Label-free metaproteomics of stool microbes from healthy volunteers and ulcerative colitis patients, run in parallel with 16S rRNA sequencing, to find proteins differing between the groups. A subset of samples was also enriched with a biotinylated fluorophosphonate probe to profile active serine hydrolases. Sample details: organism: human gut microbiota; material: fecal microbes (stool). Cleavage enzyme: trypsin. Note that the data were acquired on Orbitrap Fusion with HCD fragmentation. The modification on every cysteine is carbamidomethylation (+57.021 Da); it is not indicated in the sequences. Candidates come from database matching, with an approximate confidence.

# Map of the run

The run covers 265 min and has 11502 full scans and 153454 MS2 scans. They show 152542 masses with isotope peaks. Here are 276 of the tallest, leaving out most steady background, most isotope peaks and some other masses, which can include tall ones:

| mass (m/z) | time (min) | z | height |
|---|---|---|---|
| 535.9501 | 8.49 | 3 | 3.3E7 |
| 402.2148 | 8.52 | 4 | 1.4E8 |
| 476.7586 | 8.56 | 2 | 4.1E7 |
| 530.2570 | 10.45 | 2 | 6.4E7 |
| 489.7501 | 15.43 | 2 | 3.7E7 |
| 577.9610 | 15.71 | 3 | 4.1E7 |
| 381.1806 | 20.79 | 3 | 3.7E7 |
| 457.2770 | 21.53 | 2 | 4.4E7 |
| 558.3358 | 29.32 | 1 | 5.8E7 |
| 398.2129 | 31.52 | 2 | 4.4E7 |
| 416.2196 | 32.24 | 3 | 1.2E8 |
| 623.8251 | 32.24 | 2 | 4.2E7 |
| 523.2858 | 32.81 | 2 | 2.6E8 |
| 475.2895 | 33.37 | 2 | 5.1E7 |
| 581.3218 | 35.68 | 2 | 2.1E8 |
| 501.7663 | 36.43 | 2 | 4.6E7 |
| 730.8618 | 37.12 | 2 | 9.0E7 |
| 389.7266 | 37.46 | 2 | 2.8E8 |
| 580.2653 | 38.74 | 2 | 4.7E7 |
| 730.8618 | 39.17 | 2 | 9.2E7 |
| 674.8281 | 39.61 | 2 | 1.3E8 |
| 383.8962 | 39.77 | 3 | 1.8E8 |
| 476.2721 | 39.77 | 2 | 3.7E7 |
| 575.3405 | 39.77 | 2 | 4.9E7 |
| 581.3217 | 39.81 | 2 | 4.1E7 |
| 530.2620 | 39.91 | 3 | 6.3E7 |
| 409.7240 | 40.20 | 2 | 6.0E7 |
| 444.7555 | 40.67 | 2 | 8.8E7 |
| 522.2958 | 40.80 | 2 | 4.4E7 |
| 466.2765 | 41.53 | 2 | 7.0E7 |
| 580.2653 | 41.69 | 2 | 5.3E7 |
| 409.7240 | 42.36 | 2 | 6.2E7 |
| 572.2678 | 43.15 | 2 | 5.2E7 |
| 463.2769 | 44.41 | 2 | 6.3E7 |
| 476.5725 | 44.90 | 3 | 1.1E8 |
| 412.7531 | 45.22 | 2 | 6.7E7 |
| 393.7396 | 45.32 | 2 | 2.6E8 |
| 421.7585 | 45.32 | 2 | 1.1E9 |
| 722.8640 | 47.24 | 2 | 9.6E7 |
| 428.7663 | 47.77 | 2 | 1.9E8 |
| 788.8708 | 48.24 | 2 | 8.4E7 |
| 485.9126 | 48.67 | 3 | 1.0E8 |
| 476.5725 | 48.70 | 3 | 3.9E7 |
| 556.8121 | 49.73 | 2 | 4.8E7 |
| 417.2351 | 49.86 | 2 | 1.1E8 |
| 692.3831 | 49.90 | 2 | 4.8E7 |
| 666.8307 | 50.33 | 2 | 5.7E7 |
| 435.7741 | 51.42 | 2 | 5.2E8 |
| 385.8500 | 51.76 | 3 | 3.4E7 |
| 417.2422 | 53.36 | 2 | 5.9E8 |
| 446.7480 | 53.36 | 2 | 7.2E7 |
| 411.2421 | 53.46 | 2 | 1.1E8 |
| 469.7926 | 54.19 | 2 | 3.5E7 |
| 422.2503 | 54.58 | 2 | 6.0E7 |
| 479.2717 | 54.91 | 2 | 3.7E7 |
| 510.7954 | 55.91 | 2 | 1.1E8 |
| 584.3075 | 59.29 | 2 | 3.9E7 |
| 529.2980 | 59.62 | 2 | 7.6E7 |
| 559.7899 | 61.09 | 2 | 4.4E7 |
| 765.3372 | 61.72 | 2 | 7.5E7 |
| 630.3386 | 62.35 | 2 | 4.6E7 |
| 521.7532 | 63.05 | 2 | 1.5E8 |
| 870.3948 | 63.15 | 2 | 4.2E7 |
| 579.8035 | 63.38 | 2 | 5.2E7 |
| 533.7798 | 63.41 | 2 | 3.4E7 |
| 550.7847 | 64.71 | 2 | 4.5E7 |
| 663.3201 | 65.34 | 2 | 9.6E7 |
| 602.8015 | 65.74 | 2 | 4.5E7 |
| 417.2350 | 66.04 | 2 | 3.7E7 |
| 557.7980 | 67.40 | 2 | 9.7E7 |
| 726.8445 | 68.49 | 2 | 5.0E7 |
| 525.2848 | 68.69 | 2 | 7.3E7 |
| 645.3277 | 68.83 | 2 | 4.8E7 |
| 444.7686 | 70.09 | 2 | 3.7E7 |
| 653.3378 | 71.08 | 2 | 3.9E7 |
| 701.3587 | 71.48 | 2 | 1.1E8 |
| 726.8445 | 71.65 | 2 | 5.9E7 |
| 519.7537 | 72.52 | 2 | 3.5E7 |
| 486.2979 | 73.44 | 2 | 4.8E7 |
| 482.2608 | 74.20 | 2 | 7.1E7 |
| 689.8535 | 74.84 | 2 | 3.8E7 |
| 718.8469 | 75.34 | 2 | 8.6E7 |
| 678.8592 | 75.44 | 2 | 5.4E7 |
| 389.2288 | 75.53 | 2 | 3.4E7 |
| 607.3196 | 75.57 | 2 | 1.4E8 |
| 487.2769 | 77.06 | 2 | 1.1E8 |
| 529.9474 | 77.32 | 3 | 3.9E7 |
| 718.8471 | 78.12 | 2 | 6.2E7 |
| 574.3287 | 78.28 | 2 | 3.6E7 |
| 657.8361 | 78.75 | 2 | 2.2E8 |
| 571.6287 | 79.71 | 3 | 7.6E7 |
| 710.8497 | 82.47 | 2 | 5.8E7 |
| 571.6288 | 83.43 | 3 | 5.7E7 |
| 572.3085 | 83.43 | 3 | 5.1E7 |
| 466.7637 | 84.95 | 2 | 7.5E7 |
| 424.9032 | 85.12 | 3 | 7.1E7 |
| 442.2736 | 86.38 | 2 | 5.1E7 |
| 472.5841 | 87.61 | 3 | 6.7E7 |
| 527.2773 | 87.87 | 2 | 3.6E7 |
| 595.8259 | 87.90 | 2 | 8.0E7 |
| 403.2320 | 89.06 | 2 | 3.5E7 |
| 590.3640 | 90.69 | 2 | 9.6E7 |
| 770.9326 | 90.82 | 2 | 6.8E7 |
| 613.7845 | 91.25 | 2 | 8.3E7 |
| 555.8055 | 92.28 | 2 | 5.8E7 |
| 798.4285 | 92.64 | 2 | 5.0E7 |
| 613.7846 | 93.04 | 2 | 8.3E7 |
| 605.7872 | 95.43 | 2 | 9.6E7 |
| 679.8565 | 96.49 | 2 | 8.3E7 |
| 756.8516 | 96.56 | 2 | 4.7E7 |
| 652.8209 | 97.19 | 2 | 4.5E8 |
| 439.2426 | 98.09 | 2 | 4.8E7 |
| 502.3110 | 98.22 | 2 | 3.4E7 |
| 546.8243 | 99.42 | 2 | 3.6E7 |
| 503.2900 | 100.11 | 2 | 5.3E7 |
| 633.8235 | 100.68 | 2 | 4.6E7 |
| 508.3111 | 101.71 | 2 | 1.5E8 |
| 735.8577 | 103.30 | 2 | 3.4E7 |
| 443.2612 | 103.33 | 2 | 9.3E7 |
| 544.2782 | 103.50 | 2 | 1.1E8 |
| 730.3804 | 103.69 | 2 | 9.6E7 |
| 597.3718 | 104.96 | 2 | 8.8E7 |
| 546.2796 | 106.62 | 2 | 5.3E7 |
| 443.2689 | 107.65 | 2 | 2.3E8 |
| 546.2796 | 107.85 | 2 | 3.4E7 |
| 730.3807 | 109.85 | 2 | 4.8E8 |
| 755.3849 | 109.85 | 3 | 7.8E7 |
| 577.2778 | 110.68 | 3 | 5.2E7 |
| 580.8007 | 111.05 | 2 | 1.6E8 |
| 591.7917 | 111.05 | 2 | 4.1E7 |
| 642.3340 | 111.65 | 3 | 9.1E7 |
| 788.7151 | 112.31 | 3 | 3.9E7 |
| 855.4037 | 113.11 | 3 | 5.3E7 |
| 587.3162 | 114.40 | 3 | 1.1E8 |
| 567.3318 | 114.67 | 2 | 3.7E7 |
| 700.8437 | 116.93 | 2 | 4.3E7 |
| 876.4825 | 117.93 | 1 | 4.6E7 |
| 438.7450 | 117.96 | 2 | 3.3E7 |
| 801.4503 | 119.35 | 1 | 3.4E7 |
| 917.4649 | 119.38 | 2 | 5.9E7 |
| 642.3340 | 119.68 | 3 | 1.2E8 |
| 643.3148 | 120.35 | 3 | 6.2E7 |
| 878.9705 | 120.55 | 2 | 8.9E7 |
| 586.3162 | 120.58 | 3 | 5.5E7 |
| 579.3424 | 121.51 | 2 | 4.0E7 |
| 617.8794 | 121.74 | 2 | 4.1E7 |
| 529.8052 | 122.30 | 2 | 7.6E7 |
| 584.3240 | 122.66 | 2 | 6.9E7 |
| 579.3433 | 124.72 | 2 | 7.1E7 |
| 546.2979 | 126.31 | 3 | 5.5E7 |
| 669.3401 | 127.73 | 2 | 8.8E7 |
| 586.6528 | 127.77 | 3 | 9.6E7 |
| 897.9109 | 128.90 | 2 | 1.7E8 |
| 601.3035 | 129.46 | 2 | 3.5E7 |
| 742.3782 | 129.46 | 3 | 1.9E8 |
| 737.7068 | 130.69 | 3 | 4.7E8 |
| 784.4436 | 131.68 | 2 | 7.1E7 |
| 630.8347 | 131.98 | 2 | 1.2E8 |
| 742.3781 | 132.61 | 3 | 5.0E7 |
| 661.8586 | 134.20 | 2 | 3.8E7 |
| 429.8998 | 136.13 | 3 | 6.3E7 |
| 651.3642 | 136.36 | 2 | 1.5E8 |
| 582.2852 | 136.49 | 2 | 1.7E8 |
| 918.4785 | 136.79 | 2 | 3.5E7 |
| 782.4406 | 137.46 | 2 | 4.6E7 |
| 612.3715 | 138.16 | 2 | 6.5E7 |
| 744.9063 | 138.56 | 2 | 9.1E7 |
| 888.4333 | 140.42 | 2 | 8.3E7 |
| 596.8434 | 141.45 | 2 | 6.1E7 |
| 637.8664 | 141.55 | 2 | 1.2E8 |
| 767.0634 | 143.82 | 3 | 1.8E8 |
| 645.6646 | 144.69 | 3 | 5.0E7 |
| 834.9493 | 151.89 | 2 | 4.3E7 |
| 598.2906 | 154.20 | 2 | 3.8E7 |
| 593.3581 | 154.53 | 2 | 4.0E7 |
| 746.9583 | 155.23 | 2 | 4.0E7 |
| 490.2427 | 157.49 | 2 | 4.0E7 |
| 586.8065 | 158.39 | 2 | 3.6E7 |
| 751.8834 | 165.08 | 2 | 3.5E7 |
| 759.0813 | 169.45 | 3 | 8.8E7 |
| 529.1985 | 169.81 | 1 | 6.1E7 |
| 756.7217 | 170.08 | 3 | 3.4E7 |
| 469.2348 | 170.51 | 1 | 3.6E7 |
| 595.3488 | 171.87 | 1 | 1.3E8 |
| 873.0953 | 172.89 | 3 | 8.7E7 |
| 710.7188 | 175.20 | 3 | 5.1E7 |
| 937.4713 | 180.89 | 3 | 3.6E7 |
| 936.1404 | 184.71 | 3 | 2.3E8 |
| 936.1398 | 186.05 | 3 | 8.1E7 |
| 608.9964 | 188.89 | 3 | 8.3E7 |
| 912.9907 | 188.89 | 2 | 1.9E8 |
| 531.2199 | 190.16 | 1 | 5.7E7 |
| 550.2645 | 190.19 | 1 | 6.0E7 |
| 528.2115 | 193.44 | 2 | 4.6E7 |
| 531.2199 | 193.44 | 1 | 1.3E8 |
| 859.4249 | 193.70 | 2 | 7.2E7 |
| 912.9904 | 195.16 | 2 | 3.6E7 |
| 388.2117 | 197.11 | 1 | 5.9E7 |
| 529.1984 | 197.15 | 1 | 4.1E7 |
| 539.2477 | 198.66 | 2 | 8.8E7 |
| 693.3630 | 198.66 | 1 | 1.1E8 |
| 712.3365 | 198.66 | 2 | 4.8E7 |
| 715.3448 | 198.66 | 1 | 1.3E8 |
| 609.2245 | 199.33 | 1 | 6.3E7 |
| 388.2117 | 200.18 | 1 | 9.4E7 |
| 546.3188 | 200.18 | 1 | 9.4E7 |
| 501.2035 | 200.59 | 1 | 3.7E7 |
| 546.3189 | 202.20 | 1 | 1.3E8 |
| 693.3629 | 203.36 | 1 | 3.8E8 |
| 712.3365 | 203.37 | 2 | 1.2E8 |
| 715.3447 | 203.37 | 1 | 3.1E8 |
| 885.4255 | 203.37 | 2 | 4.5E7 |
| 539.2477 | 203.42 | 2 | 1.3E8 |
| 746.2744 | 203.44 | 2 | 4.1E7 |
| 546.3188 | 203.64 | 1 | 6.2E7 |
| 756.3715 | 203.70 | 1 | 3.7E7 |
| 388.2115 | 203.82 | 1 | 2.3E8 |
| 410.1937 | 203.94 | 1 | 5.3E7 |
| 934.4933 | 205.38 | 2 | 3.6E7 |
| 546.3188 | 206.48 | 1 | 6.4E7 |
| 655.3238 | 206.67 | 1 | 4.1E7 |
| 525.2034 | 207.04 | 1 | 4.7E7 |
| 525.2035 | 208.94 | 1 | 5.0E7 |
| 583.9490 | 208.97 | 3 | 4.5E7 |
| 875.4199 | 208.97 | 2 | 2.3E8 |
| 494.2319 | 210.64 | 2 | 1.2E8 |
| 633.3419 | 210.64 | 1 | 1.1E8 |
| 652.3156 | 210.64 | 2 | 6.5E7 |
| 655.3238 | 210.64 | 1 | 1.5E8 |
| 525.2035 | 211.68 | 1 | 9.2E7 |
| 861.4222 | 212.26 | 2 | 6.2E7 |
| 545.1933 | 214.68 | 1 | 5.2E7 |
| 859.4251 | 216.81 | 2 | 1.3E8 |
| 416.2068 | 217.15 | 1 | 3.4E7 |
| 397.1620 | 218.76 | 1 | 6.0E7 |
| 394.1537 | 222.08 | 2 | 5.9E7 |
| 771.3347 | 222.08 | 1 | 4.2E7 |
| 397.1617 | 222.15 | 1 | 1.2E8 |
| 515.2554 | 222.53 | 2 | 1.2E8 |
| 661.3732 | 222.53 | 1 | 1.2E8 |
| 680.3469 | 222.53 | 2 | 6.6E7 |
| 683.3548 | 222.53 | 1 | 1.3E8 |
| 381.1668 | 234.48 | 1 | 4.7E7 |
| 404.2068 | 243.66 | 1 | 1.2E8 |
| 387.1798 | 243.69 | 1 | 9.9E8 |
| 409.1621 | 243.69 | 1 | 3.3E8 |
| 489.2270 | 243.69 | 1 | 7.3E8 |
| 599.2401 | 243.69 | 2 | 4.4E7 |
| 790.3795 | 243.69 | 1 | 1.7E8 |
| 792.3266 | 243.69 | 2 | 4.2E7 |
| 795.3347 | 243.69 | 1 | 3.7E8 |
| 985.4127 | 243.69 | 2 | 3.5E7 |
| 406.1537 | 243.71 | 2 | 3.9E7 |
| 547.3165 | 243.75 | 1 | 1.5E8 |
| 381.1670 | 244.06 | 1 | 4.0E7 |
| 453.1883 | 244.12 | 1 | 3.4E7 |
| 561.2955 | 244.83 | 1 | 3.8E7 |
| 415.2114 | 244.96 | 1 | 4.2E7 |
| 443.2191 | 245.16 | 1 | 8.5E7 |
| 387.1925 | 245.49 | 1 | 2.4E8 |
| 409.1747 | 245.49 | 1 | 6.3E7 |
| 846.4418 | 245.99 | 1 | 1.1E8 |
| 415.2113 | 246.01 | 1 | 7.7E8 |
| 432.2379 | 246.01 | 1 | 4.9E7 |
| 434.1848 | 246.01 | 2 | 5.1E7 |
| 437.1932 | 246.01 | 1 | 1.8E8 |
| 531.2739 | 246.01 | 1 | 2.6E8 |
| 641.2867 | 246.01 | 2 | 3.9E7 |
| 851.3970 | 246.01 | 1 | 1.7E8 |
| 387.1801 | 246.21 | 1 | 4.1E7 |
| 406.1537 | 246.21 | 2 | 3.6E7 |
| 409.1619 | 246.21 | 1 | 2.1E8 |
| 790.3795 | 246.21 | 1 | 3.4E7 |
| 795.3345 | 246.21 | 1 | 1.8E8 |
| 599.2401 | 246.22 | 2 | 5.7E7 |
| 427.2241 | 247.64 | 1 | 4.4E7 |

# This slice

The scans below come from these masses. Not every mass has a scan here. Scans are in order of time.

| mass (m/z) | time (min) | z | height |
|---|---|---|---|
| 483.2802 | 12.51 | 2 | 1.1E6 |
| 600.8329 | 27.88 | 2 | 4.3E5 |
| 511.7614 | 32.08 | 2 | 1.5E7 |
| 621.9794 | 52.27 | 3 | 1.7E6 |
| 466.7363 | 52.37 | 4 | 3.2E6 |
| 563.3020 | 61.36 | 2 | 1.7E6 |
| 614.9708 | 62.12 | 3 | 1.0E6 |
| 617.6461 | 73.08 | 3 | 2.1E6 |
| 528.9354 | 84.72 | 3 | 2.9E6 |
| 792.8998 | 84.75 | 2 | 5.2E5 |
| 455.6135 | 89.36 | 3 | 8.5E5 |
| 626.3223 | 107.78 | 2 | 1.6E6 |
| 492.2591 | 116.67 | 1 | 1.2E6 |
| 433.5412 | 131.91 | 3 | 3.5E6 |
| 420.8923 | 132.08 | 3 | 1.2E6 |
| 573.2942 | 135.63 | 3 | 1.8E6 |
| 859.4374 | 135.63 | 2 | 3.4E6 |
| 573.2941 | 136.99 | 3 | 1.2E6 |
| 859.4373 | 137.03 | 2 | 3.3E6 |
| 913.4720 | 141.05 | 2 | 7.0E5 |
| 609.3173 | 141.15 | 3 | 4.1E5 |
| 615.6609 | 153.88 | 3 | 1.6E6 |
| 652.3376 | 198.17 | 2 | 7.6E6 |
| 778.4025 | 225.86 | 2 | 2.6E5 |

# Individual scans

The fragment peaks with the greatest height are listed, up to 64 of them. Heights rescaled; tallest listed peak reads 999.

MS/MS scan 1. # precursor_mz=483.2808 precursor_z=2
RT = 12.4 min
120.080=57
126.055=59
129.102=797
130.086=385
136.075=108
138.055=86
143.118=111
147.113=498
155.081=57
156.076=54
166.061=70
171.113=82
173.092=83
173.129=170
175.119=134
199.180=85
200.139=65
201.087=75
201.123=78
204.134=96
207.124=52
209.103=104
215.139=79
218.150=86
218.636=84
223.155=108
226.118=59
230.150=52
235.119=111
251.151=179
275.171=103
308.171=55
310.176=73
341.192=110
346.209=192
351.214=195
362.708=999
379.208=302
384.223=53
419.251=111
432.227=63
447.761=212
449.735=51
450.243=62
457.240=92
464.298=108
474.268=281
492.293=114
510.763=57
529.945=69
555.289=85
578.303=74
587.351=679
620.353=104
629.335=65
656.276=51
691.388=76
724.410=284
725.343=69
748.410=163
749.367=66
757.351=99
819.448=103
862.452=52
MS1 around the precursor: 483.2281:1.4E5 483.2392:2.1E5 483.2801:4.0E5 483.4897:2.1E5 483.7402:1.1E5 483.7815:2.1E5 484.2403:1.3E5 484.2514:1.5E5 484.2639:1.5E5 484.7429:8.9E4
Potential peptides:
1) QIHQIAQK (0.99)
Peak labels: [(129.102, "y1-H2O"), (130.086, "y1-NH3"), (147.113, "y1"), (223.155, "internal-IH-CO"), (230.150, "y4^2"), (251.151, "internal-IH"), (275.171, "y2"), (346.209, "y3"), (351.214, "a3"), (362.708, "y6^2"), (379.208, "b3"), (419.251, "y7^2"), (450.243, "internal-HQIA"), (492.293, "internal-IHQI"), (587.351, "y5"), (620.353, "b5"), (691.388, "b6"), (724.410, "y6"), (819.448, "b7")]

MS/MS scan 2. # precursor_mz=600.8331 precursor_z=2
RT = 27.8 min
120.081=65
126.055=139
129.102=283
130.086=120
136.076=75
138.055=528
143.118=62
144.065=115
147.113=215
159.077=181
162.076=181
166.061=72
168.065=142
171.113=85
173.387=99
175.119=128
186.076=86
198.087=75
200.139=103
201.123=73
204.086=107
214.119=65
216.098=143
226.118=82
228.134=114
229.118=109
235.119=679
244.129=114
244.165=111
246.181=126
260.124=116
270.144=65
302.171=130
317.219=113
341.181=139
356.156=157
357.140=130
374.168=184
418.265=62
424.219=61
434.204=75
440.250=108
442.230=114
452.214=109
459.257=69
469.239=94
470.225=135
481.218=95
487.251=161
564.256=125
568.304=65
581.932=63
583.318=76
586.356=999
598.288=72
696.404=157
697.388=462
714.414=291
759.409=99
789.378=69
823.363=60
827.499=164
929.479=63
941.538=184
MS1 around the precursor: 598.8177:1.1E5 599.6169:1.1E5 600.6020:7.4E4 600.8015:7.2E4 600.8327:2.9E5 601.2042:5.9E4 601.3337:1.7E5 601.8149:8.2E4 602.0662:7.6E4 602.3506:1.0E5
Potential peptides:
1) TGTNIQPATAVK (0.99)
Peak labels: [(129.102, "y1-H2O"), (130.086, "y1-NH3"), (143.118, "internal-AV-CO"), (147.113, "y1"), (159.077, "b2"), (171.113, "internal-AV"), (198.087, "internal-TN-H2O"), (200.139, "internal-NI-CO"), (216.098, "internal-TN"), (226.118, "internal-QP"), (228.134, "internal-NI"), (244.129, "internal-ATA"), (246.181, "y2"), (260.124, "b3"), (270.144, "internal-PAT"), (317.219, "y3"), (341.181, "internal-PATA"), (356.156, "b4-H2O"), (357.140, "b4-NH3"), (374.168, "b4"), (418.265, "y4"), (440.250, "internal-PATAV"), (459.257, "a5"), (469.239, "b5-H2O"), (470.225, "b5-NH3"), (487.251, "b5"), (586.356, "y6"), (598.288, "b6-NH3"), (696.404, "y7-H2O"), (697.388, "y7-NH3"), (714.414, "y7"), (827.499, "y8"), (941.538, "y9")]

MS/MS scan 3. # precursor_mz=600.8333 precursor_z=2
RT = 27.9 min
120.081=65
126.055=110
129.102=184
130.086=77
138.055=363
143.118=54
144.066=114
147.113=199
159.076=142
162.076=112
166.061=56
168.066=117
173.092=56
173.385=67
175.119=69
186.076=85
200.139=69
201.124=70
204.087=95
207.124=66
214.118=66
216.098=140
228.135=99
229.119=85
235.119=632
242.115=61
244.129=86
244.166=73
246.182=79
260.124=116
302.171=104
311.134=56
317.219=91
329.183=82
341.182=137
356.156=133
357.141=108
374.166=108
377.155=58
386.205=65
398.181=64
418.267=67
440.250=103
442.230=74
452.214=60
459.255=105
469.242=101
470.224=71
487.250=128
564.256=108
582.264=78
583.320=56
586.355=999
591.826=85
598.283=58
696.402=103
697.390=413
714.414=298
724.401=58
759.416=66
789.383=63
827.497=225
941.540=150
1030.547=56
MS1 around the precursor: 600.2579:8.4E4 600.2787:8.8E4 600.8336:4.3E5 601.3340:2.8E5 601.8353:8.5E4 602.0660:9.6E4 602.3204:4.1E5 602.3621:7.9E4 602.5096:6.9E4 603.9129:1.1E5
The same precursor as scan 2 and at about the same time. Recurring here: that scan's y1, y2, y3, y4, y6, y7, y8 and y9.
Potential peptides:
1) TGTNIQPATAVK (0.99)
Peak labels: [(129.102, "y1-H2O"), (130.086, "y1-NH3"), (147.113, "y1"), (159.076, "b2"), (173.092, "internal-AT"), (200.139, "internal-NI-CO"), (216.098, "internal-TN"), (228.135, "internal-NI"), (242.115, "b3-H2O"), (244.129, "internal-ATA"), (246.182, "y2"), (260.124, "b3"), (317.219, "y3"), (329.183, "internal-TNI"), (341.182, "internal-PATA"), (356.156, "b4-H2O"), (357.141, "b4-NH3"), (374.166, "b4"), (386.205, "internal-GTNI"), (418.267, "y4"), (440.250, "internal-PATAV"), (459.255, "a5"), (469.242, "b5-H2O"), (470.224, "b5-NH3"), (487.250, "b5"), (586.355, "y6"), (591.826, "prec-H2O^2"), (598.283, "b6-NH3"), (696.402, "y7-H2O"), (697.390, "y7-NH3"), (714.414, "y7"), (827.497, "y8"), (941.540, "y9")]

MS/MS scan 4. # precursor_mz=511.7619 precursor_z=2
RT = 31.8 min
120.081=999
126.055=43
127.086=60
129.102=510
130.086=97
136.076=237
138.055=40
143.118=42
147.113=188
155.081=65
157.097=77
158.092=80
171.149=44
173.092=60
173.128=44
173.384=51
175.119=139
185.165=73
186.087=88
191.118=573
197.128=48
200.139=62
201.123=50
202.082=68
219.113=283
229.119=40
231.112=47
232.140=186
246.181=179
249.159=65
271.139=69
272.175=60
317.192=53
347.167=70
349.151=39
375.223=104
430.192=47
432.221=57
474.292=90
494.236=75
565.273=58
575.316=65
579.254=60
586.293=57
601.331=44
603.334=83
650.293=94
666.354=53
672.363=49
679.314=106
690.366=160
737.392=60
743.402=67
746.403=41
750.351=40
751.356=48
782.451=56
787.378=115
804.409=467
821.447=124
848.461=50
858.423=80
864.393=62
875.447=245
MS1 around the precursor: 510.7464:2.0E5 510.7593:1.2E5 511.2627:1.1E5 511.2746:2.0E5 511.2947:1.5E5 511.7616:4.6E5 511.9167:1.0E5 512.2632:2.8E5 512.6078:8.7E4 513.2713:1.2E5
Potential peptides:
1) FANSEVEVK (0.99)
Peak labels: [(120.081, "immonium F"), (129.102, "y1-H2O"), (130.086, "y1-NH3"), (147.113, "y1"), (158.092, "internal-AN-CO"), (186.087, "internal-AN"), (191.118, "a2"), (201.123, "internal-EV-CO"), (202.082, "internal-NS"), (219.113, "b2"), (229.119, "internal-EV"), (246.181, "y2"), (375.223, "y3"), (430.192, "internal-NSEV"), (474.292, "y4"), (603.334, "y5"), (690.366, "y6"), (787.378, "y7-NH3"), (804.409, "y7"), (858.423, "y8-NH3"), (875.447, "y8")]

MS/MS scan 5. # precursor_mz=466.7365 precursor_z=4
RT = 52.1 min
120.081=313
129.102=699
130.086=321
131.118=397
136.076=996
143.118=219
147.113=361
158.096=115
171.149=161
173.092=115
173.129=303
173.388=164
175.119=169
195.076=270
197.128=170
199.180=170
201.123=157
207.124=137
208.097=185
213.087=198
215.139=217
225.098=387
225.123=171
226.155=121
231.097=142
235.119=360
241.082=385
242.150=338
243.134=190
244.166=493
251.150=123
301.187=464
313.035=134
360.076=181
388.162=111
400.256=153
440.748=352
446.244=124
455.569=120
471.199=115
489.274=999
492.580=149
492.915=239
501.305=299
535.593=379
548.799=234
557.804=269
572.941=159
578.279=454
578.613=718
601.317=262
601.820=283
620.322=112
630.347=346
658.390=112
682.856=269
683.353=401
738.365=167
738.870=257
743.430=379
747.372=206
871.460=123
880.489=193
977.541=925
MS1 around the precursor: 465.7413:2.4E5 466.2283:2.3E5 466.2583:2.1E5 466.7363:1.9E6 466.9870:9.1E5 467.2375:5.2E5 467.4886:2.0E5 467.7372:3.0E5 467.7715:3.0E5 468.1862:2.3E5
Potential peptides:
1) LQEEYSHPHLETVGPK (0.99)
Peak labels: [(129.102, "y1-H2O"), (130.086, "y1-NH3"), (136.076, "immonium Y"), (147.113, "y1"), (173.129, "internal-TV-CO"), (201.123, "internal-TV"), (207.124, "internal-HP-CO"), (213.087, "internal-ET-H2O"), (215.139, "internal-LE-CO"), (225.098, "internal-SH"), (225.123, "b2-NH3"), (226.155, "y2-H2O"), (231.097, "internal-ET"), (235.119, "internal-HP"), (242.150, "b2"), (243.134, "internal-LE"), (244.166, "y2"), (251.150, "internal-HL"), (301.187, "y3"), (388.162, "internal-YSH"), (400.256, "y4"), (440.748, "y8^2"), (455.569, "y12^3"), (489.274, "y9^2"), (501.305, "y5"), (548.799, "y10-H2O^2"), (557.804, "y10^2"), (601.317, "y11^2"), (601.820, "y11^2 M+1"), (630.347, "y6"), (682.856, "y12^2"), (683.353, "y12^2 M+1"), (738.365, "y13-H2O^2"), (738.870, "y13-H2O^2 M+1"), (743.430, "y7"), (747.372, "y13^2"), (880.489, "y8"), (977.541, "y9")]

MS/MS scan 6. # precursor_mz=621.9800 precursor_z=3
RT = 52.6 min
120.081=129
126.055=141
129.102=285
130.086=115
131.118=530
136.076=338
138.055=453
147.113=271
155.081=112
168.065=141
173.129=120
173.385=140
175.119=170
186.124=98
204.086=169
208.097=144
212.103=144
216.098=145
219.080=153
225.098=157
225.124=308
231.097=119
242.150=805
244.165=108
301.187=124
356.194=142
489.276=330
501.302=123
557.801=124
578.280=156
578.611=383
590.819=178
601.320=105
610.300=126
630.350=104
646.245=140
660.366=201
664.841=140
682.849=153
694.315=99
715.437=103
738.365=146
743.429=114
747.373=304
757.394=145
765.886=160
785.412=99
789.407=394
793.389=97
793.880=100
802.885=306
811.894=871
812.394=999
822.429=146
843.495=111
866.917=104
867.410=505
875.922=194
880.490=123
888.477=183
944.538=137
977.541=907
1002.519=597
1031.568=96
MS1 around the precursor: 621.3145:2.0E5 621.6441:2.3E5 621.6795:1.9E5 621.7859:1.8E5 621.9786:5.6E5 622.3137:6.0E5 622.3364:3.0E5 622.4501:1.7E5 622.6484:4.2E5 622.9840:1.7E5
Same neutral mass as scan 5, in a different charge state and at about the same time. Shared peaks include that scan's y7, y8, y9, y9^2, y10^2, y11^2, y12^2 and y13^2.
Potential peptides:
1) LQEEYSHPHLETVGPK (0.99)
Peak labels: [(129.102, "y1-H2O"), (130.086, "y1-NH3"), (136.076, "immonium Y"), (147.113, "y1"), (155.081, "internal-GP"), (225.098, "internal-SH"), (225.124, "b2-NH3"), (231.097, "internal-ET"), (242.150, "b2"), (244.165, "y2"), (301.187, "y3"), (489.276, "y9^2"), (501.302, "y5"), (557.801, "y10^2"), (601.320, "y11^2"), (630.350, "y6"), (682.849, "y12^2"), (738.365, "y13-H2O^2"), (743.429, "y7"), (747.373, "y13^2"), (802.885, "y14-H2O^2"), (811.894, "y14^2"), (812.394, "y14^2 M+1"), (866.917, "y15-H2O^2"), (867.410, "y15-NH3^2"), (875.922, "y15^2"), (880.490, "y8"), (977.541, "y9")]
Likely interfering peptide: IQNVEGVEVTR, 2+, precursor 622.34. Ions: y1 175.119, b3 356.194, y6 660.366, y7 789.407, y8 888.477, y9 1002.519

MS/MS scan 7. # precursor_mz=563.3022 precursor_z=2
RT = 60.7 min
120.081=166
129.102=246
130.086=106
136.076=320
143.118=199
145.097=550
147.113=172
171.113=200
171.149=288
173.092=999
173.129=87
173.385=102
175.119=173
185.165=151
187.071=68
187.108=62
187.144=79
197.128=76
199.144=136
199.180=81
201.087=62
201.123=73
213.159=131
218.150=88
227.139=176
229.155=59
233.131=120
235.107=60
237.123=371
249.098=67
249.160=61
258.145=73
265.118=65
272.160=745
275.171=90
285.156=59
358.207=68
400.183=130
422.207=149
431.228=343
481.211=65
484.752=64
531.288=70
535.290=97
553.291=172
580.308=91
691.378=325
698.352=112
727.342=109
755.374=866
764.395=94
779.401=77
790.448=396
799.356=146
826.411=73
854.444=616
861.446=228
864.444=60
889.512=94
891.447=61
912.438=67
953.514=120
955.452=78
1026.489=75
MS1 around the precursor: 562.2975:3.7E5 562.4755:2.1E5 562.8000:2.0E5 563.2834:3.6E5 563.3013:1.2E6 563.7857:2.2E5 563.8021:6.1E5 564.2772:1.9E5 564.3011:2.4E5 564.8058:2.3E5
Potential peptides:
1) TAVVGYLM[+15.9949]QK (0.99)
Peak labels: [(129.102, "y1-H2O"), (130.086, "y1-NH3"), (136.076, "immonium Y"), (143.118, "internal-AV-CO"), (145.097, "a2"), (147.113, "y1"), (171.113, "internal-AV"), (171.149, "internal-VV-CO"), (173.092, "b2"), (199.144, "internal-VV"), (258.145, "y2-NH3"), (272.160, "b3"), (275.171, "y2"), (358.207, "y3-CH4SO"), (422.207, "y3"), (481.211, "internal-GYLM[+15.9949]"), (535.290, "y4"), (691.378, "y6-CH4SO"), (698.352, "y5"), (755.374, "y6"), (790.448, "y7-CH4SO"), (854.444, "y7"), (889.512, "y8-CH4SO"), (953.514, "y8")]

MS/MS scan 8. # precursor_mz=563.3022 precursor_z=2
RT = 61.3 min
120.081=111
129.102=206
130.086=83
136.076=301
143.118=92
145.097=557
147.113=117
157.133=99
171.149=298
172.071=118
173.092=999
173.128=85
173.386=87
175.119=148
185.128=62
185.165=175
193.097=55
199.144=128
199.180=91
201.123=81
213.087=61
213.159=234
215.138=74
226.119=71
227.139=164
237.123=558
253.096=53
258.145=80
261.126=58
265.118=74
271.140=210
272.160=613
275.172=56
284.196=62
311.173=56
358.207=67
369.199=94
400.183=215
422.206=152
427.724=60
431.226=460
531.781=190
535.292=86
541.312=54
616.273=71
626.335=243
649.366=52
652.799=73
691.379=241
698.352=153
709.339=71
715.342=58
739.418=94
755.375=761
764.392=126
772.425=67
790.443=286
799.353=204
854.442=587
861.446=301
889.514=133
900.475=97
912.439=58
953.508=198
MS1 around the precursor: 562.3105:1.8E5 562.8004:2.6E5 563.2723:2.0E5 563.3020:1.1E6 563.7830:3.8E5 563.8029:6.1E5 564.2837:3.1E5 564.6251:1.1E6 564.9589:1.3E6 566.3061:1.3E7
The same precursor as scan 7. Shared peaks include scan 7's y1, y2, y3, y4, y5, y6, y7 and y8.
Potential peptides:
1) TAVVGYLM[+15.9949]QK (0.99)
Peak labels: [(129.102, "y1-H2O"), (130.086, "y1-NH3"), (136.076, "immonium Y"), (145.097, "a2"), (147.113, "y1"), (171.149, "internal-VV-CO"), (173.092, "b2"), (199.144, "internal-VV"), (258.145, "y2-NH3"), (261.126, "internal-LM[+15.9949]"), (272.160, "b3"), (275.172, "y2"), (358.207, "y3-CH4SO"), (422.206, "y3"), (427.724, "y7^2"), (535.292, "y4"), (691.379, "y6-CH4SO"), (698.352, "y5"), (755.375, "y6"), (790.443, "y7-CH4SO"), (854.442, "y7"), (889.514, "y8-CH4SO"), (953.508, "y8")]

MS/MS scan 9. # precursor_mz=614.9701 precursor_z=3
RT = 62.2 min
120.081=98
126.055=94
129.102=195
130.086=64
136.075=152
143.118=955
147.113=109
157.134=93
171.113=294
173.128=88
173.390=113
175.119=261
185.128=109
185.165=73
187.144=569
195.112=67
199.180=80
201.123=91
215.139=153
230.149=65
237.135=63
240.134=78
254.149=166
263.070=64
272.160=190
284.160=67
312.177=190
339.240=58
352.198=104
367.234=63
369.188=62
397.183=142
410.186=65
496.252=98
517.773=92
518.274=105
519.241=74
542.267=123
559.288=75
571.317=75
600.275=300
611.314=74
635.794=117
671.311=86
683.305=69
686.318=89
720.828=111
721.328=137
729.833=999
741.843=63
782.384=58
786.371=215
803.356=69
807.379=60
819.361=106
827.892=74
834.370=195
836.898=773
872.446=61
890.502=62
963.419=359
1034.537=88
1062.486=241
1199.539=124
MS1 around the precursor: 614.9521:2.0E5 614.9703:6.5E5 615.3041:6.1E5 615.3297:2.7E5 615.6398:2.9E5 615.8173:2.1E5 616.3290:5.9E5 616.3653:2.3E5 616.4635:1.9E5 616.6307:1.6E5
Potential peptides:
1) LGTLYMDGNSFTGEIPK (0.60)
2) another sequence or form (0.40)
Peak labels: [(120.081, "immonium F"), (129.102, "y1-H2O"), (130.086, "y1-NH3"), (136.075, "immonium Y"), (143.118, "a2"), (147.113, "y1"), (171.113, "b2"), (187.144, "internal-TL-CO"), (215.139, "internal-TL"), (254.149, "b3-H2O"), (272.160, "b3"), (339.240, "y3-H2O"), (367.234, "b4-H2O"), (720.828, "y13-H2O^2"), (721.328, "y13-H2O^2 M+1"), (729.833, "y13^2"), (786.371, "y14^2"), (827.892, "y15-H2O^2"), (836.898, "y15^2"), (1199.539, "b11")]

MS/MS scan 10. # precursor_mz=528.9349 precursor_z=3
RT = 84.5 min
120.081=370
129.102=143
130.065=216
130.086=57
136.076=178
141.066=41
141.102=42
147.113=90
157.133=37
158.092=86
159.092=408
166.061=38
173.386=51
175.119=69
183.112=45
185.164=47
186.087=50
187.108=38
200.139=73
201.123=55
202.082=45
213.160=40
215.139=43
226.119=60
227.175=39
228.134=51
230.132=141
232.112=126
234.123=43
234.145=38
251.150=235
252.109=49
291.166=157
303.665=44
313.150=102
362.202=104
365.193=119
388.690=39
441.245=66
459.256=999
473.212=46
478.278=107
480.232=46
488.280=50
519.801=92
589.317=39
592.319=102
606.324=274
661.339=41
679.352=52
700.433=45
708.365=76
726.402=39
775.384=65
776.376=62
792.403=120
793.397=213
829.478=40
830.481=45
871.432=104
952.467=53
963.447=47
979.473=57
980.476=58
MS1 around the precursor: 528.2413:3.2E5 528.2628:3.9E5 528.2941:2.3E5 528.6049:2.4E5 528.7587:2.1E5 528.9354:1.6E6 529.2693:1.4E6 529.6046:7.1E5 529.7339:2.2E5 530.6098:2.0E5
Potential peptides:
1) LHNLNSNWFPAGSK (0.99)
Peak labels: [(120.081, "immonium F"), (129.102, "y1-H2O"), (130.086, "y1-NH3"), (147.113, "y1"), (159.092, "immonium W"), (200.139, "internal-NL-CO"), (202.082, "internal-NS"), (226.119, "internal-PAG"), (228.134, "internal-NL"), (230.132, "y5^2"), (234.145, "y2"), (251.150, "b2"), (252.109, "internal-HN"), (291.166, "y3"), (303.665, "y6^2"), (313.150, "internal-PAGS"), (362.202, "y4"), (365.193, "b3"), (388.690, "b7-NH3^2"), (441.245, "y5-H2O"), (459.256, "y5"), (478.278, "b4"), (592.319, "b5"), (606.324, "y6"), (661.339, "b6-H2O"), (679.352, "b6"), (775.384, "b7-H2O"), (792.403, "y7"), (793.397, "b7"), (979.473, "b8"), (980.476, "b8 M+1")]

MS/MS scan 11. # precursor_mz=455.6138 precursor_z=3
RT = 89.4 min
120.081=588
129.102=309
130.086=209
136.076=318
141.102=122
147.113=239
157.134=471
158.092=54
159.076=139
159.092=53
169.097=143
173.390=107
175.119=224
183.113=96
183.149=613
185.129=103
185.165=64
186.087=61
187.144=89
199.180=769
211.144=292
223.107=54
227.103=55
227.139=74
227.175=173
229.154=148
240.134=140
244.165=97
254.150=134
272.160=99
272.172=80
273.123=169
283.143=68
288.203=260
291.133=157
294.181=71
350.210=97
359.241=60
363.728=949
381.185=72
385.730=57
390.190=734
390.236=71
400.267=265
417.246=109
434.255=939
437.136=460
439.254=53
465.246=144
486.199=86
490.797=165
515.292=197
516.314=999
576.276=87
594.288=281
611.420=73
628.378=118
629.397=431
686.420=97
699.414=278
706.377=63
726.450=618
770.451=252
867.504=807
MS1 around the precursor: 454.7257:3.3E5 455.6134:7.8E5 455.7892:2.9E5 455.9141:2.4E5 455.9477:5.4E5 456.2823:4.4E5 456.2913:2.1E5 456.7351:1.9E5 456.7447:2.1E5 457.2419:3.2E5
Potential peptides:
1) LLSALPAALDKPR (0.99)
Peak labels: [(158.092, "y1-NH3"), (175.119, "y1"), (199.180, "a2"), (227.175, "b2"), (240.134, "internal-PAA"), (254.150, "internal-LSA-H2O"), (272.160, "internal-LSA"), (272.172, "y2"), (350.210, "y6^2"), (385.730, "y7^2"), (400.267, "y3"), (434.255, "y8^2"), (490.797, "y9^2"), (515.292, "y4"), (628.378, "y5"), (699.414, "y6"), (770.451, "y7"), (867.504, "y8")]

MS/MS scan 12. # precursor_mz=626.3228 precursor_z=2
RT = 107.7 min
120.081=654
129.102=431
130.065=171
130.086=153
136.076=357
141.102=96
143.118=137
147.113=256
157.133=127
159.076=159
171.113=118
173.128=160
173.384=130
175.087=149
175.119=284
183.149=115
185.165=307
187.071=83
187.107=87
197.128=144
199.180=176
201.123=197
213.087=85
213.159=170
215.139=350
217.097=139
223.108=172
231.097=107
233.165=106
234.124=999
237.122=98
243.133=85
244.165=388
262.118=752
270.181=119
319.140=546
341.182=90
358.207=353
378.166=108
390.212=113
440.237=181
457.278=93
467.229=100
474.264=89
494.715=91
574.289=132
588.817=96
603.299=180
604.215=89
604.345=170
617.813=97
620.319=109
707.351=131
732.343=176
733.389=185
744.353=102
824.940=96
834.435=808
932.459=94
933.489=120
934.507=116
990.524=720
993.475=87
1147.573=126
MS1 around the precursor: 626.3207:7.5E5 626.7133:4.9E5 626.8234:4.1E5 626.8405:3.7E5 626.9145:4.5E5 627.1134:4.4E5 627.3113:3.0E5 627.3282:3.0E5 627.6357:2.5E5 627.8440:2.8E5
Potential peptides:
1) NFGVTEFVNPK (0.99)
Peak labels: [(120.081, "immonium F"), (129.102, "y1-H2O"), (130.086, "y1-NH3"), (147.113, "y1"), (173.128, "internal-VT-CO"), (201.123, "internal-VT"), (213.087, "internal-TE-H2O"), (231.097, "internal-TE"), (234.124, "a2"), (244.165, "y2"), (262.118, "b2"), (319.140, "b3"), (341.182, "y3-NH3"), (358.207, "y3"), (378.166, "internal-TEF"), (457.278, "y4"), (604.345, "y5"), (617.813, "prec-NH3^2"), (733.389, "y6"), (834.435, "y7"), (990.524, "y9")]

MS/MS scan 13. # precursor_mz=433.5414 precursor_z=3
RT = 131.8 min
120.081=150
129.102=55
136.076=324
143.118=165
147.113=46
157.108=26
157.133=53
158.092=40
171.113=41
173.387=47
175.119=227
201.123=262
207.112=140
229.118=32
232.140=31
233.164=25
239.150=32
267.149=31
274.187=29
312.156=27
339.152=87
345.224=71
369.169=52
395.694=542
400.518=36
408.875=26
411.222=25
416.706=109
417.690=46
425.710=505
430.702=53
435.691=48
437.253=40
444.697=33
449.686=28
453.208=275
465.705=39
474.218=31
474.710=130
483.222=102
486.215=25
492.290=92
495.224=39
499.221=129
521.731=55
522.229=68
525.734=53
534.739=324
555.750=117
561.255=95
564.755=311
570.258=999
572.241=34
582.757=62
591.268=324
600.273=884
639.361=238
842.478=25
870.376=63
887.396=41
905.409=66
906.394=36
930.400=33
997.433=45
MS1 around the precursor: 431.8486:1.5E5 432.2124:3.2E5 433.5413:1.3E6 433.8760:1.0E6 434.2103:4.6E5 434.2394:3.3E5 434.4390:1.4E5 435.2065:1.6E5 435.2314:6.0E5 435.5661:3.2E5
Potential peptides: no reliable match

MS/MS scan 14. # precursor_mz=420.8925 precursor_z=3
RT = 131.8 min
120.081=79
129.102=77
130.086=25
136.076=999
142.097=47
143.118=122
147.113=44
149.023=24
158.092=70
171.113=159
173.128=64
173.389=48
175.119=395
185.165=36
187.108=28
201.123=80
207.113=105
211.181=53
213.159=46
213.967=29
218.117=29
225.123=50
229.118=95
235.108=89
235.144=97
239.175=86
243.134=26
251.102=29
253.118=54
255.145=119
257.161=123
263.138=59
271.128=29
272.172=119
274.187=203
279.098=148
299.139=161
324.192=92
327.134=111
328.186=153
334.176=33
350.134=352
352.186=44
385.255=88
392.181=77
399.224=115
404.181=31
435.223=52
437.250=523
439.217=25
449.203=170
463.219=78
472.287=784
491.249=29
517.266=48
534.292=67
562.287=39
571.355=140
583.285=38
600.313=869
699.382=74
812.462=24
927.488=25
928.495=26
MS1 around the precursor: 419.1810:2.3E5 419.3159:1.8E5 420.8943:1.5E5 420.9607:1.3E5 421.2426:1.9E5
Potential peptides:
1) VAYDLVYYVR (0.99)
Peak labels: [(136.076, "immonium Y"), (143.118, "a2"), (158.092, "y1-NH3"), (171.113, "b2"), (175.119, "y1"), (185.165, "internal-LV-CO"), (201.123, "internal-DL-CO"), (207.113, "internal-AY-CO"), (213.159, "internal-LV"), (229.118, "internal-DL"), (235.108, "internal-AY"), (235.144, "internal-VY-CO"), (251.102, "internal-YD-CO"), (257.161, "y2-NH3"), (263.138, "internal-VY"), (274.187, "y2"), (279.098, "internal-YD"), (299.139, "internal-YY-CO"), (327.134, "internal-YY"), (328.186, "internal-DLV"), (334.176, "b3"), (350.134, "internal-AYD"), (392.181, "internal-YDL"), (437.250, "y3"), (449.203, "b4"), (463.219, "internal-AYDL"), (491.249, "internal-YDLV"), (534.292, "a5"), (562.287, "b5"), (583.285, "y4-NH3"), (600.313, "y4"), (699.382, "y5"), (812.462, "y6"), (927.488, "y7"), (928.495, "y7 M+1")]

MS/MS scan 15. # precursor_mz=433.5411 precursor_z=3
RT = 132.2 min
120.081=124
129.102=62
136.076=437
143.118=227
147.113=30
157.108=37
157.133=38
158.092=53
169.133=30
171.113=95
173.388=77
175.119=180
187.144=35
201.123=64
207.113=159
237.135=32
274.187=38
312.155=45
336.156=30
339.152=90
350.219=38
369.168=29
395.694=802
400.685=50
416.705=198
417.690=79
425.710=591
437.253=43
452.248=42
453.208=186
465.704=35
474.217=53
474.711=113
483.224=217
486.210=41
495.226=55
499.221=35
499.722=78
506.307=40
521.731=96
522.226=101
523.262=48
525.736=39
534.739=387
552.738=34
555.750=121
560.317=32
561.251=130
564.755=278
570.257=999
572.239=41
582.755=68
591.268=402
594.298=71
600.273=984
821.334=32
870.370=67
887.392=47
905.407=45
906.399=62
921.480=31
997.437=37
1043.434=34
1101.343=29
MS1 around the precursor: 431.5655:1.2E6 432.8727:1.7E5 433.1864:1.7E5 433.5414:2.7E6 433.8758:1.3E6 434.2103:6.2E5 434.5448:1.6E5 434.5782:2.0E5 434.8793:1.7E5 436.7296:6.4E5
Potential peptides: unassigned

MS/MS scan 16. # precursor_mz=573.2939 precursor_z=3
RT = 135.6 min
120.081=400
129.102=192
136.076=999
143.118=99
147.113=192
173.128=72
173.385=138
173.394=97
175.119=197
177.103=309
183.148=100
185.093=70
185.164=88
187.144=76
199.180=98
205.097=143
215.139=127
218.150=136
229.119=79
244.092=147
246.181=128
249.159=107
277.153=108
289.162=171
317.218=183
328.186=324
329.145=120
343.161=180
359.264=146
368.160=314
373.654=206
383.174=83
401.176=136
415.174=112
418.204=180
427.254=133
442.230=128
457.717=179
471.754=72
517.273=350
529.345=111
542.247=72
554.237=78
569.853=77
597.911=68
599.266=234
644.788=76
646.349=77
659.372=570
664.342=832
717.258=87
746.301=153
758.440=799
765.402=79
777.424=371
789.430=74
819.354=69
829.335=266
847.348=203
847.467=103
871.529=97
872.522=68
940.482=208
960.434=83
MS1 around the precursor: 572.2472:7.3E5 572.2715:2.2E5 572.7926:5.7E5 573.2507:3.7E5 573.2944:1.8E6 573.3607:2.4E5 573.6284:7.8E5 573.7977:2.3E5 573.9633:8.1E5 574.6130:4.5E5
Potential peptides:
1) LPDSEGM[+15.9949]TLVNDIVAK (0.98)
Peak labels: [(129.102, "y1-H2O"), (147.113, "y1"), (183.148, "a2"), (218.150, "y2"), (317.218, "y3"), (328.186, "internal-DIV"), (329.145, "internal-VND"), (343.161, "internal-NDI"), (442.230, "internal-LVND"), (542.247, "b5"), (599.266, "b6"), (659.372, "y6"), (746.301, "b7"), (758.440, "y7"), (819.354, "a8"), (829.335, "b8-H2O"), (847.348, "b8"), (871.529, "y8"), (960.434, "b9")]

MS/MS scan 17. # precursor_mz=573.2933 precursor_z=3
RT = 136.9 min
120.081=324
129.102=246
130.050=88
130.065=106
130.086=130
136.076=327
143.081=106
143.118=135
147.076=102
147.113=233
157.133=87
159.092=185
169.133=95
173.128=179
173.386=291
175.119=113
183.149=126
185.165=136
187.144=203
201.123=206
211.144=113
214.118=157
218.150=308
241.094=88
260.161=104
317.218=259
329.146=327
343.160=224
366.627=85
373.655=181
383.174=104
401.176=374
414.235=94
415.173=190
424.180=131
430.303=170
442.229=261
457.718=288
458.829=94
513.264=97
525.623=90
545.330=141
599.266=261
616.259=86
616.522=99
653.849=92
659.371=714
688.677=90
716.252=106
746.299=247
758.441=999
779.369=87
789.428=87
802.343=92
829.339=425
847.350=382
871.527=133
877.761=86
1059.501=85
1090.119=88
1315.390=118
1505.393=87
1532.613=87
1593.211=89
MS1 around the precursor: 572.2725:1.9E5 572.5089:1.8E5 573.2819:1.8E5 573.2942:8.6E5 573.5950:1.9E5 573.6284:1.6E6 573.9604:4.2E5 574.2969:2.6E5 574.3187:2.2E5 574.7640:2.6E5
The same precursor as scan 16. The peaks in common include scan 16's b7, b8, y1, y2, y3, y6, y7 and y8.
Potential peptides:
1) LPDSEGM[+15.9949]TLVNDIVAK (0.98)
Peak labels: [(129.102, "y1-H2O"), (130.086, "y1-NH3"), (147.113, "y1"), (183.149, "a2"), (201.123, "y2-NH3"), (211.144, "b2"), (214.118, "internal-VN"), (218.150, "y2"), (317.218, "y3"), (329.146, "internal-VND"), (343.160, "internal-NDI"), (430.303, "y4"), (442.229, "internal-LVND"), (545.330, "y5"), (599.266, "b6"), (659.371, "y6"), (746.299, "b7"), (758.441, "y7"), (829.339, "b8-H2O"), (847.350, "b8"), (871.527, "y8"), (1059.501, "b10")]

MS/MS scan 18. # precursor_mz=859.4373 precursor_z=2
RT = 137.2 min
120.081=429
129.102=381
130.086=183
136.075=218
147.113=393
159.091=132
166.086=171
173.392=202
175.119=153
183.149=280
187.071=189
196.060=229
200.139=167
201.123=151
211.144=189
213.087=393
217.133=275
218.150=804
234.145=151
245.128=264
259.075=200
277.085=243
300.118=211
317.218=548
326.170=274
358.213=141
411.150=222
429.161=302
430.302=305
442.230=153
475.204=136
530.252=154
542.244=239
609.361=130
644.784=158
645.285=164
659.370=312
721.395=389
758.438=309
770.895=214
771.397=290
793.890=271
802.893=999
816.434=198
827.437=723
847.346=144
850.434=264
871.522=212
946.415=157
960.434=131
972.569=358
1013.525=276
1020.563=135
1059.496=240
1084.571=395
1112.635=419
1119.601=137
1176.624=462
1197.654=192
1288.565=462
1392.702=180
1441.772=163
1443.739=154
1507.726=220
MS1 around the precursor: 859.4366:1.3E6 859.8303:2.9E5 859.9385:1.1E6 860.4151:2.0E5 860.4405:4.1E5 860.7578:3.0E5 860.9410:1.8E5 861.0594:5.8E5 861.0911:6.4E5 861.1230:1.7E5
Same neutral mass as scan 16, in a different charge state, but 2 min later. Recurring here: that scan's b8, b9, y1, y2, y3, y6, y7 and y8.
Potential peptides:
1) LPDSEGM[+15.9949]TLVNDIVAK (0.99)
Peak labels: [(129.102, "y1-H2O"), (130.086, "y1-NH3"), (147.113, "y1"), (183.149, "a2"), (187.071, "internal-EG"), (200.139, "y2-H2O"), (201.123, "y2-NH3"), (211.144, "b2"), (213.087, "internal-PD"), (218.150, "y2"), (300.118, "internal-PDS"), (317.218, "y3"), (326.170, "b3"), (429.161, "internal-PDSE"), (430.302, "y4"), (442.230, "internal-LVND"), (542.244, "b5"), (659.370, "y6"), (758.438, "y7"), (770.895, "y15-CH4SO^2"), (771.397, "y15-CH4SO^2 M+1"), (793.890, "y15-H2O^2"), (802.893, "y15^2"), (827.437, "prec-CH4SO^2"), (847.346, "b8"), (850.434, "prec-H2O^2"), (871.522, "y8"), (960.434, "b9"), (972.569, "y9"), (1059.496, "b10"), (1112.635, "y11-CH4SO"), (1119.601, "y10"), (1176.624, "y11"), (1288.565, "b12"), (1392.702, "y13"), (1507.726, "y14")]

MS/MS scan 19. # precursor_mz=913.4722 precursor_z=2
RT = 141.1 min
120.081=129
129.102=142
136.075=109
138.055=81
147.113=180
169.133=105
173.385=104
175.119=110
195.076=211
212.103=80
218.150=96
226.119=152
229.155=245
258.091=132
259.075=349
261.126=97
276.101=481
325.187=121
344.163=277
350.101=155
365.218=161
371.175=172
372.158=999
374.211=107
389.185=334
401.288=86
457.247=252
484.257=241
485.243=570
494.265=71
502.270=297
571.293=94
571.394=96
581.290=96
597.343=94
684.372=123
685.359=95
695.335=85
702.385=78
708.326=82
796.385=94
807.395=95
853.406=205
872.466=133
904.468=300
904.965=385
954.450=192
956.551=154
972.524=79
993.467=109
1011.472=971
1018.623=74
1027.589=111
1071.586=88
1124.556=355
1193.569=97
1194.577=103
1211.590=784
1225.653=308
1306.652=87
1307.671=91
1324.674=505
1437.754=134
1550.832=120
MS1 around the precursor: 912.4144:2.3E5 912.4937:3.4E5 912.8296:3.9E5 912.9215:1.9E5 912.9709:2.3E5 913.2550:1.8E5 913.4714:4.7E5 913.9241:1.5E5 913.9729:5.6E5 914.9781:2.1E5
Potential peptides:
1) QM[+15.9949]LLLSLGTGTNSEFAK (0.99)
Peak labels: [(120.081, "immonium F"), (129.102, "y1-H2O"), (147.113, "y1"), (212.103, "b2-CH4SO"), (218.150, "y2"), (258.091, "b2-H2O"), (259.075, "b2-NH3"), (261.126, "internal-M[+15.9949]L"), (276.101, "b2"), (325.187, "b3-CH4SO"), (365.218, "y3"), (371.175, "b3-H2O"), (372.158, "b3-NH3"), (374.211, "internal-M[+15.9949]LL"), (389.185, "b3"), (484.257, "b4-H2O"), (485.243, "b4-NH3"), (494.265, "y4"), (502.270, "b4"), (581.290, "y5"), (597.343, "b5-H2O"), (684.372, "b6-H2O"), (685.359, "b6-NH3"), (695.335, "y6"), (702.385, "b6"), (796.385, "y7"), (853.406, "y8"), (904.468, "prec-H2O^2"), (904.965, "prec-NH3^2"), (954.450, "y9"), (993.467, "y10-H2O"), (1011.472, "y10"), (1124.556, "y11"), (1193.569, "y12-H2O"), (1194.577, "y12-H2O M+1"), (1211.590, "y12"), (1306.652, "y13-H2O"), (1324.674, "y13"), (1437.754, "y14"), (1550.832, "y15")]

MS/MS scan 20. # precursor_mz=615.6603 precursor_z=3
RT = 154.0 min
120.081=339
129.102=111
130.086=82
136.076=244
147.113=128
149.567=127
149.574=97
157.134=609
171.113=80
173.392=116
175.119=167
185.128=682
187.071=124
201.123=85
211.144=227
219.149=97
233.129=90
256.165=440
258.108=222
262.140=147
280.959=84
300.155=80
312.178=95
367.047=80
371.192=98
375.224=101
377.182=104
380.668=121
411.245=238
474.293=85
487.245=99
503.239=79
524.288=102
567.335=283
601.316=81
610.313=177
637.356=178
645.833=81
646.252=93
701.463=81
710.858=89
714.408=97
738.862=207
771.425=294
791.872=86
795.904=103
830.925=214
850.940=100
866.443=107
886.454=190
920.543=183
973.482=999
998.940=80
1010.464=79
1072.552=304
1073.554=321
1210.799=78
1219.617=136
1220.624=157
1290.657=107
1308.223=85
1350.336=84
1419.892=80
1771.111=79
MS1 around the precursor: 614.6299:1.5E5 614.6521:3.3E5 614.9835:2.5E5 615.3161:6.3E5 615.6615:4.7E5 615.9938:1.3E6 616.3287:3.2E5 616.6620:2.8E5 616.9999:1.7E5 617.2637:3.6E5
Potential peptides:
1) IAALGEAFVSDGFGVVHR (0.99)
Peak labels: [(120.081, "immonium F"), (157.134, "a2"), (171.113, "internal-LG"), (175.119, "y1"), (185.128, "b2"), (187.071, "internal-GE"), (256.165, "b3"), (258.108, "internal-GEA"), (300.155, "internal-LGE"), (312.178, "y2"), (371.192, "internal-ALGE"), (411.245, "y3"), (487.245, "y9^2"), (567.335, "y5"), (610.313, "y11^2"), (645.833, "y12^2"), (714.408, "y6"), (738.862, "y14^2"), (771.425, "y7"), (830.925, "y16^2"), (866.443, "y17^2"), (886.454, "y8"), (973.482, "y9"), (1072.552, "y10"), (1073.554, "y10 M+1"), (1219.617, "y11"), (1220.624, "y11 M+1"), (1290.657, "y12")]

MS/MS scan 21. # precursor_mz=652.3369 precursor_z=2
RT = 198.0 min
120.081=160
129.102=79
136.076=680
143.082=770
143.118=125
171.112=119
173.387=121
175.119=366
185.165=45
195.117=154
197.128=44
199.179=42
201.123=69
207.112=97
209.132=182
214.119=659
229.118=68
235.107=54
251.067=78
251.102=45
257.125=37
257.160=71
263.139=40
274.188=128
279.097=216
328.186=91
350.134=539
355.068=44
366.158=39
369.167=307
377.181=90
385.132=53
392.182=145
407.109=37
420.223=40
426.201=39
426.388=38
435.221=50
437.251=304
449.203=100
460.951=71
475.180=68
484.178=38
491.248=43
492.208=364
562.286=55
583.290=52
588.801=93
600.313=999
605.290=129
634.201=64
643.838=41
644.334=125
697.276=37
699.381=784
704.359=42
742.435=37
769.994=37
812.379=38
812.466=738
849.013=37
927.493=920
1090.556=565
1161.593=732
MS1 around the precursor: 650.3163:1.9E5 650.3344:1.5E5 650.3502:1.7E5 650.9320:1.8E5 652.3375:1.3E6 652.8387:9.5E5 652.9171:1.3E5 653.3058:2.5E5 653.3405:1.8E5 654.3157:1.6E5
Compared with scan 14, this peptide measures about 43.00 Da heavier. Shared peaks include scan 14's y1, y2, y3, y4, y5, y6 and y7. Moved by the same mass: scan 14's b2 to 214.119, b3 to 377.181, b4 to 492.208, b5 to 605.290.
Potential peptides:
1) [+43.0058]-VAYDLVYYVR (0.90)
Peak labels: [(136.076, "immonium Y"), (143.082, "b1"), (175.119, "y1"), (201.123, "internal-DL-CO"), (207.112, "internal-AY-CO"), (214.119, "b2"), (229.118, "internal-DL"), (235.107, "internal-AY"), (251.102, "internal-YD-CO"), (257.160, "y2-NH3"), (263.139, "internal-VY"), (274.188, "y2"), (279.097, "internal-YD"), (328.186, "internal-DLV"), (350.134, "internal-AYD"), (377.181, "b3"), (392.182, "internal-YDL"), (420.223, "y3-NH3"), (426.201, "internal-VYY"), (437.251, "y3"), (491.248, "internal-YDLV"), (492.208, "b4"), (583.290, "y4-NH3"), (600.313, "y4"), (605.290, "b5"), (699.381, "y5"), (704.359, "b6"), (812.466, "y6"), (927.493, "y7"), (1090.556, "y8"), (1161.593, "y9")]

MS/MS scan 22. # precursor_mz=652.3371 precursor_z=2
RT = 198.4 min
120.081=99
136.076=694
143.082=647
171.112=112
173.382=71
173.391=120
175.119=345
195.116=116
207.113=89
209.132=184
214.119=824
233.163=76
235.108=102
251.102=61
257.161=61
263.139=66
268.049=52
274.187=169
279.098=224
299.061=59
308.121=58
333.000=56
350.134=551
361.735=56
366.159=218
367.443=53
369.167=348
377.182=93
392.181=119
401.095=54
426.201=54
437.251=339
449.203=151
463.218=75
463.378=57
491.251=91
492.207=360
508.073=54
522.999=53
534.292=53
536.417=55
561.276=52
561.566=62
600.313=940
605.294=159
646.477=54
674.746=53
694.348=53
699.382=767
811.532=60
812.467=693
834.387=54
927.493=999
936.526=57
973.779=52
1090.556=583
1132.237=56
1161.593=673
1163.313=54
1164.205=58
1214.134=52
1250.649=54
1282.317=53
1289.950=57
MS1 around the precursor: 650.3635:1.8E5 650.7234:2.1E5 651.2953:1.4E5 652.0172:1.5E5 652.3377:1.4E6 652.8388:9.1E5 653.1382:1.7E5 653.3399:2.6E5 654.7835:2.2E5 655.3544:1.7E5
The same precursor as scan 21 and at about the same time. Recurring here: scan 21's y2, y3, y4, y5, y6, y7, y8 and y9.
Potential peptides:
1) [+43.0058]-VAYDLVYYVR (0.90)
Peak labels: [(136.076, "immonium Y"), (143.082, "b1"), (175.119, "y1"), (207.113, "internal-AY-CO"), (214.119, "b2"), (235.108, "internal-AY"), (251.102, "internal-YD-CO"), (257.161, "y2-NH3"), (263.139, "internal-VY"), (274.187, "y2"), (279.098, "internal-YD"), (350.134, "internal-AYD"), (377.182, "b3"), (392.181, "internal-YDL"), (426.201, "internal-VYY"), (437.251, "y3"), (463.218, "internal-AYDL"), (491.251, "internal-YDLV"), (492.207, "b4"), (600.313, "y4"), (605.294, "b5"), (699.382, "y5"), (812.467, "y6"), (927.493, "y7"), (1090.556, "y8"), (1161.593, "y9")]

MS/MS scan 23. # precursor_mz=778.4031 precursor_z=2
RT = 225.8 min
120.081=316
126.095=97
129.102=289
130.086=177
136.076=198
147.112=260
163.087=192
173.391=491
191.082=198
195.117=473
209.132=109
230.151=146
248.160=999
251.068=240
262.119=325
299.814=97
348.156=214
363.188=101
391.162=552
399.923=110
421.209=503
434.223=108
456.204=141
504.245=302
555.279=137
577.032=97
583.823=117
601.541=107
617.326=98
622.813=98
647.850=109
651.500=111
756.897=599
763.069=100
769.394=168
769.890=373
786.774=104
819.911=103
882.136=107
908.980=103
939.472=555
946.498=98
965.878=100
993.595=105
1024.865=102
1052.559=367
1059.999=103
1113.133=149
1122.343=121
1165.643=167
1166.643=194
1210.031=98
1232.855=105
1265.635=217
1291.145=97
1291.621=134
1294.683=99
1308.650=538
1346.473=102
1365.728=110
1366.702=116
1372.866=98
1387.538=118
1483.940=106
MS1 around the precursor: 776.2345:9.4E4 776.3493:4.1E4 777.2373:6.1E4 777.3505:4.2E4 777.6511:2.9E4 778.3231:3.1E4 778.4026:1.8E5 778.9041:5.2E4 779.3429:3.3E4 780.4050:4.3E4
Potential peptides:
1) NFEILEVIDNSLK, carrying a sodium ion in place of a proton (+21.982 Da) at an undetermined site (0.40)
2) another sequence or form (0.60)
Peak labels: [(120.081, "immonium F"), (129.102, "y1-H2O"), (130.086, "y1-NH3"), (147.112, "y1"), (262.119, "b2"), (391.162, "b3"), (504.245, "b4"), (617.326, "b5"), (647.850, "y11^2"), (769.394, "prec-H2O^2"), (769.890, "prec-NH3^2"), (939.472, "y8"), (1052.559, "y9"), (1165.643, "y10"), (1166.643, "y10 M+1"), (1294.683, "y11")]

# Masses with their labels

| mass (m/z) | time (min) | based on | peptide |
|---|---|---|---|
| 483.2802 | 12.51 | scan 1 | QIHQIAQK |
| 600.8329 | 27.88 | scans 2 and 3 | TGTNIQPATAVK |
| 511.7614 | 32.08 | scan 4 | FANSEVEVK |
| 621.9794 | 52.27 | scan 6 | LQEEYSHPHLETVGPK |
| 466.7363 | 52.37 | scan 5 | LQEEYSHPHLETVGPK |
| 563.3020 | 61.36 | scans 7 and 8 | TAVVGYLM[+15.9949]QK |
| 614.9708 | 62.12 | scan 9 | LGTLYMDGNSFTGEIPK (uncertain) |
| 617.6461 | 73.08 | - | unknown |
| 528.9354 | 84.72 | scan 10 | LHNLNSNWFPAGSK |
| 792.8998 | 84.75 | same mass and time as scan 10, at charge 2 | LHNLNSNWFPAGSK |
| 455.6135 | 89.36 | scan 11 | LLSALPAALDKPR |
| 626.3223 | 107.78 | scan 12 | NFGVTEFVNPK |
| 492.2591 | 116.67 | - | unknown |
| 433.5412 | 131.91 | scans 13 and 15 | unknown |
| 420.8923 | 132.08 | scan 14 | VAYDLVYYVR |
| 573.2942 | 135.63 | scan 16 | LPDSEGM[+15.9949]TLVNDIVAK |
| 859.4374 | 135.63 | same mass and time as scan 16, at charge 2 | LPDSEGM[+15.9949]TLVNDIVAK |
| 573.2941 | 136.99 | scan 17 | LPDSEGM[+15.9949]TLVNDIVAK |
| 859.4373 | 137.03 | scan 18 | LPDSEGM[+15.9949]TLVNDIVAK |
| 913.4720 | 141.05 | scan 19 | QM[+15.9949]LLLSLGTGTNSEFAK |
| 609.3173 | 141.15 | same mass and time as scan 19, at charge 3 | QM[+15.9949]LLLSLGTGTNSEFAK |
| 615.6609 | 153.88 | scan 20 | IAALGEAFVSDGFGVVHR |
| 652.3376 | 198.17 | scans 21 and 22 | [+43.0058]-VAYDLVYYVR |
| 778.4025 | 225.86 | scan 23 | NFEILEVIDNSLK with a sodium ion in place of a proton (+21.982 Da) (unlocalised) (only a guess) |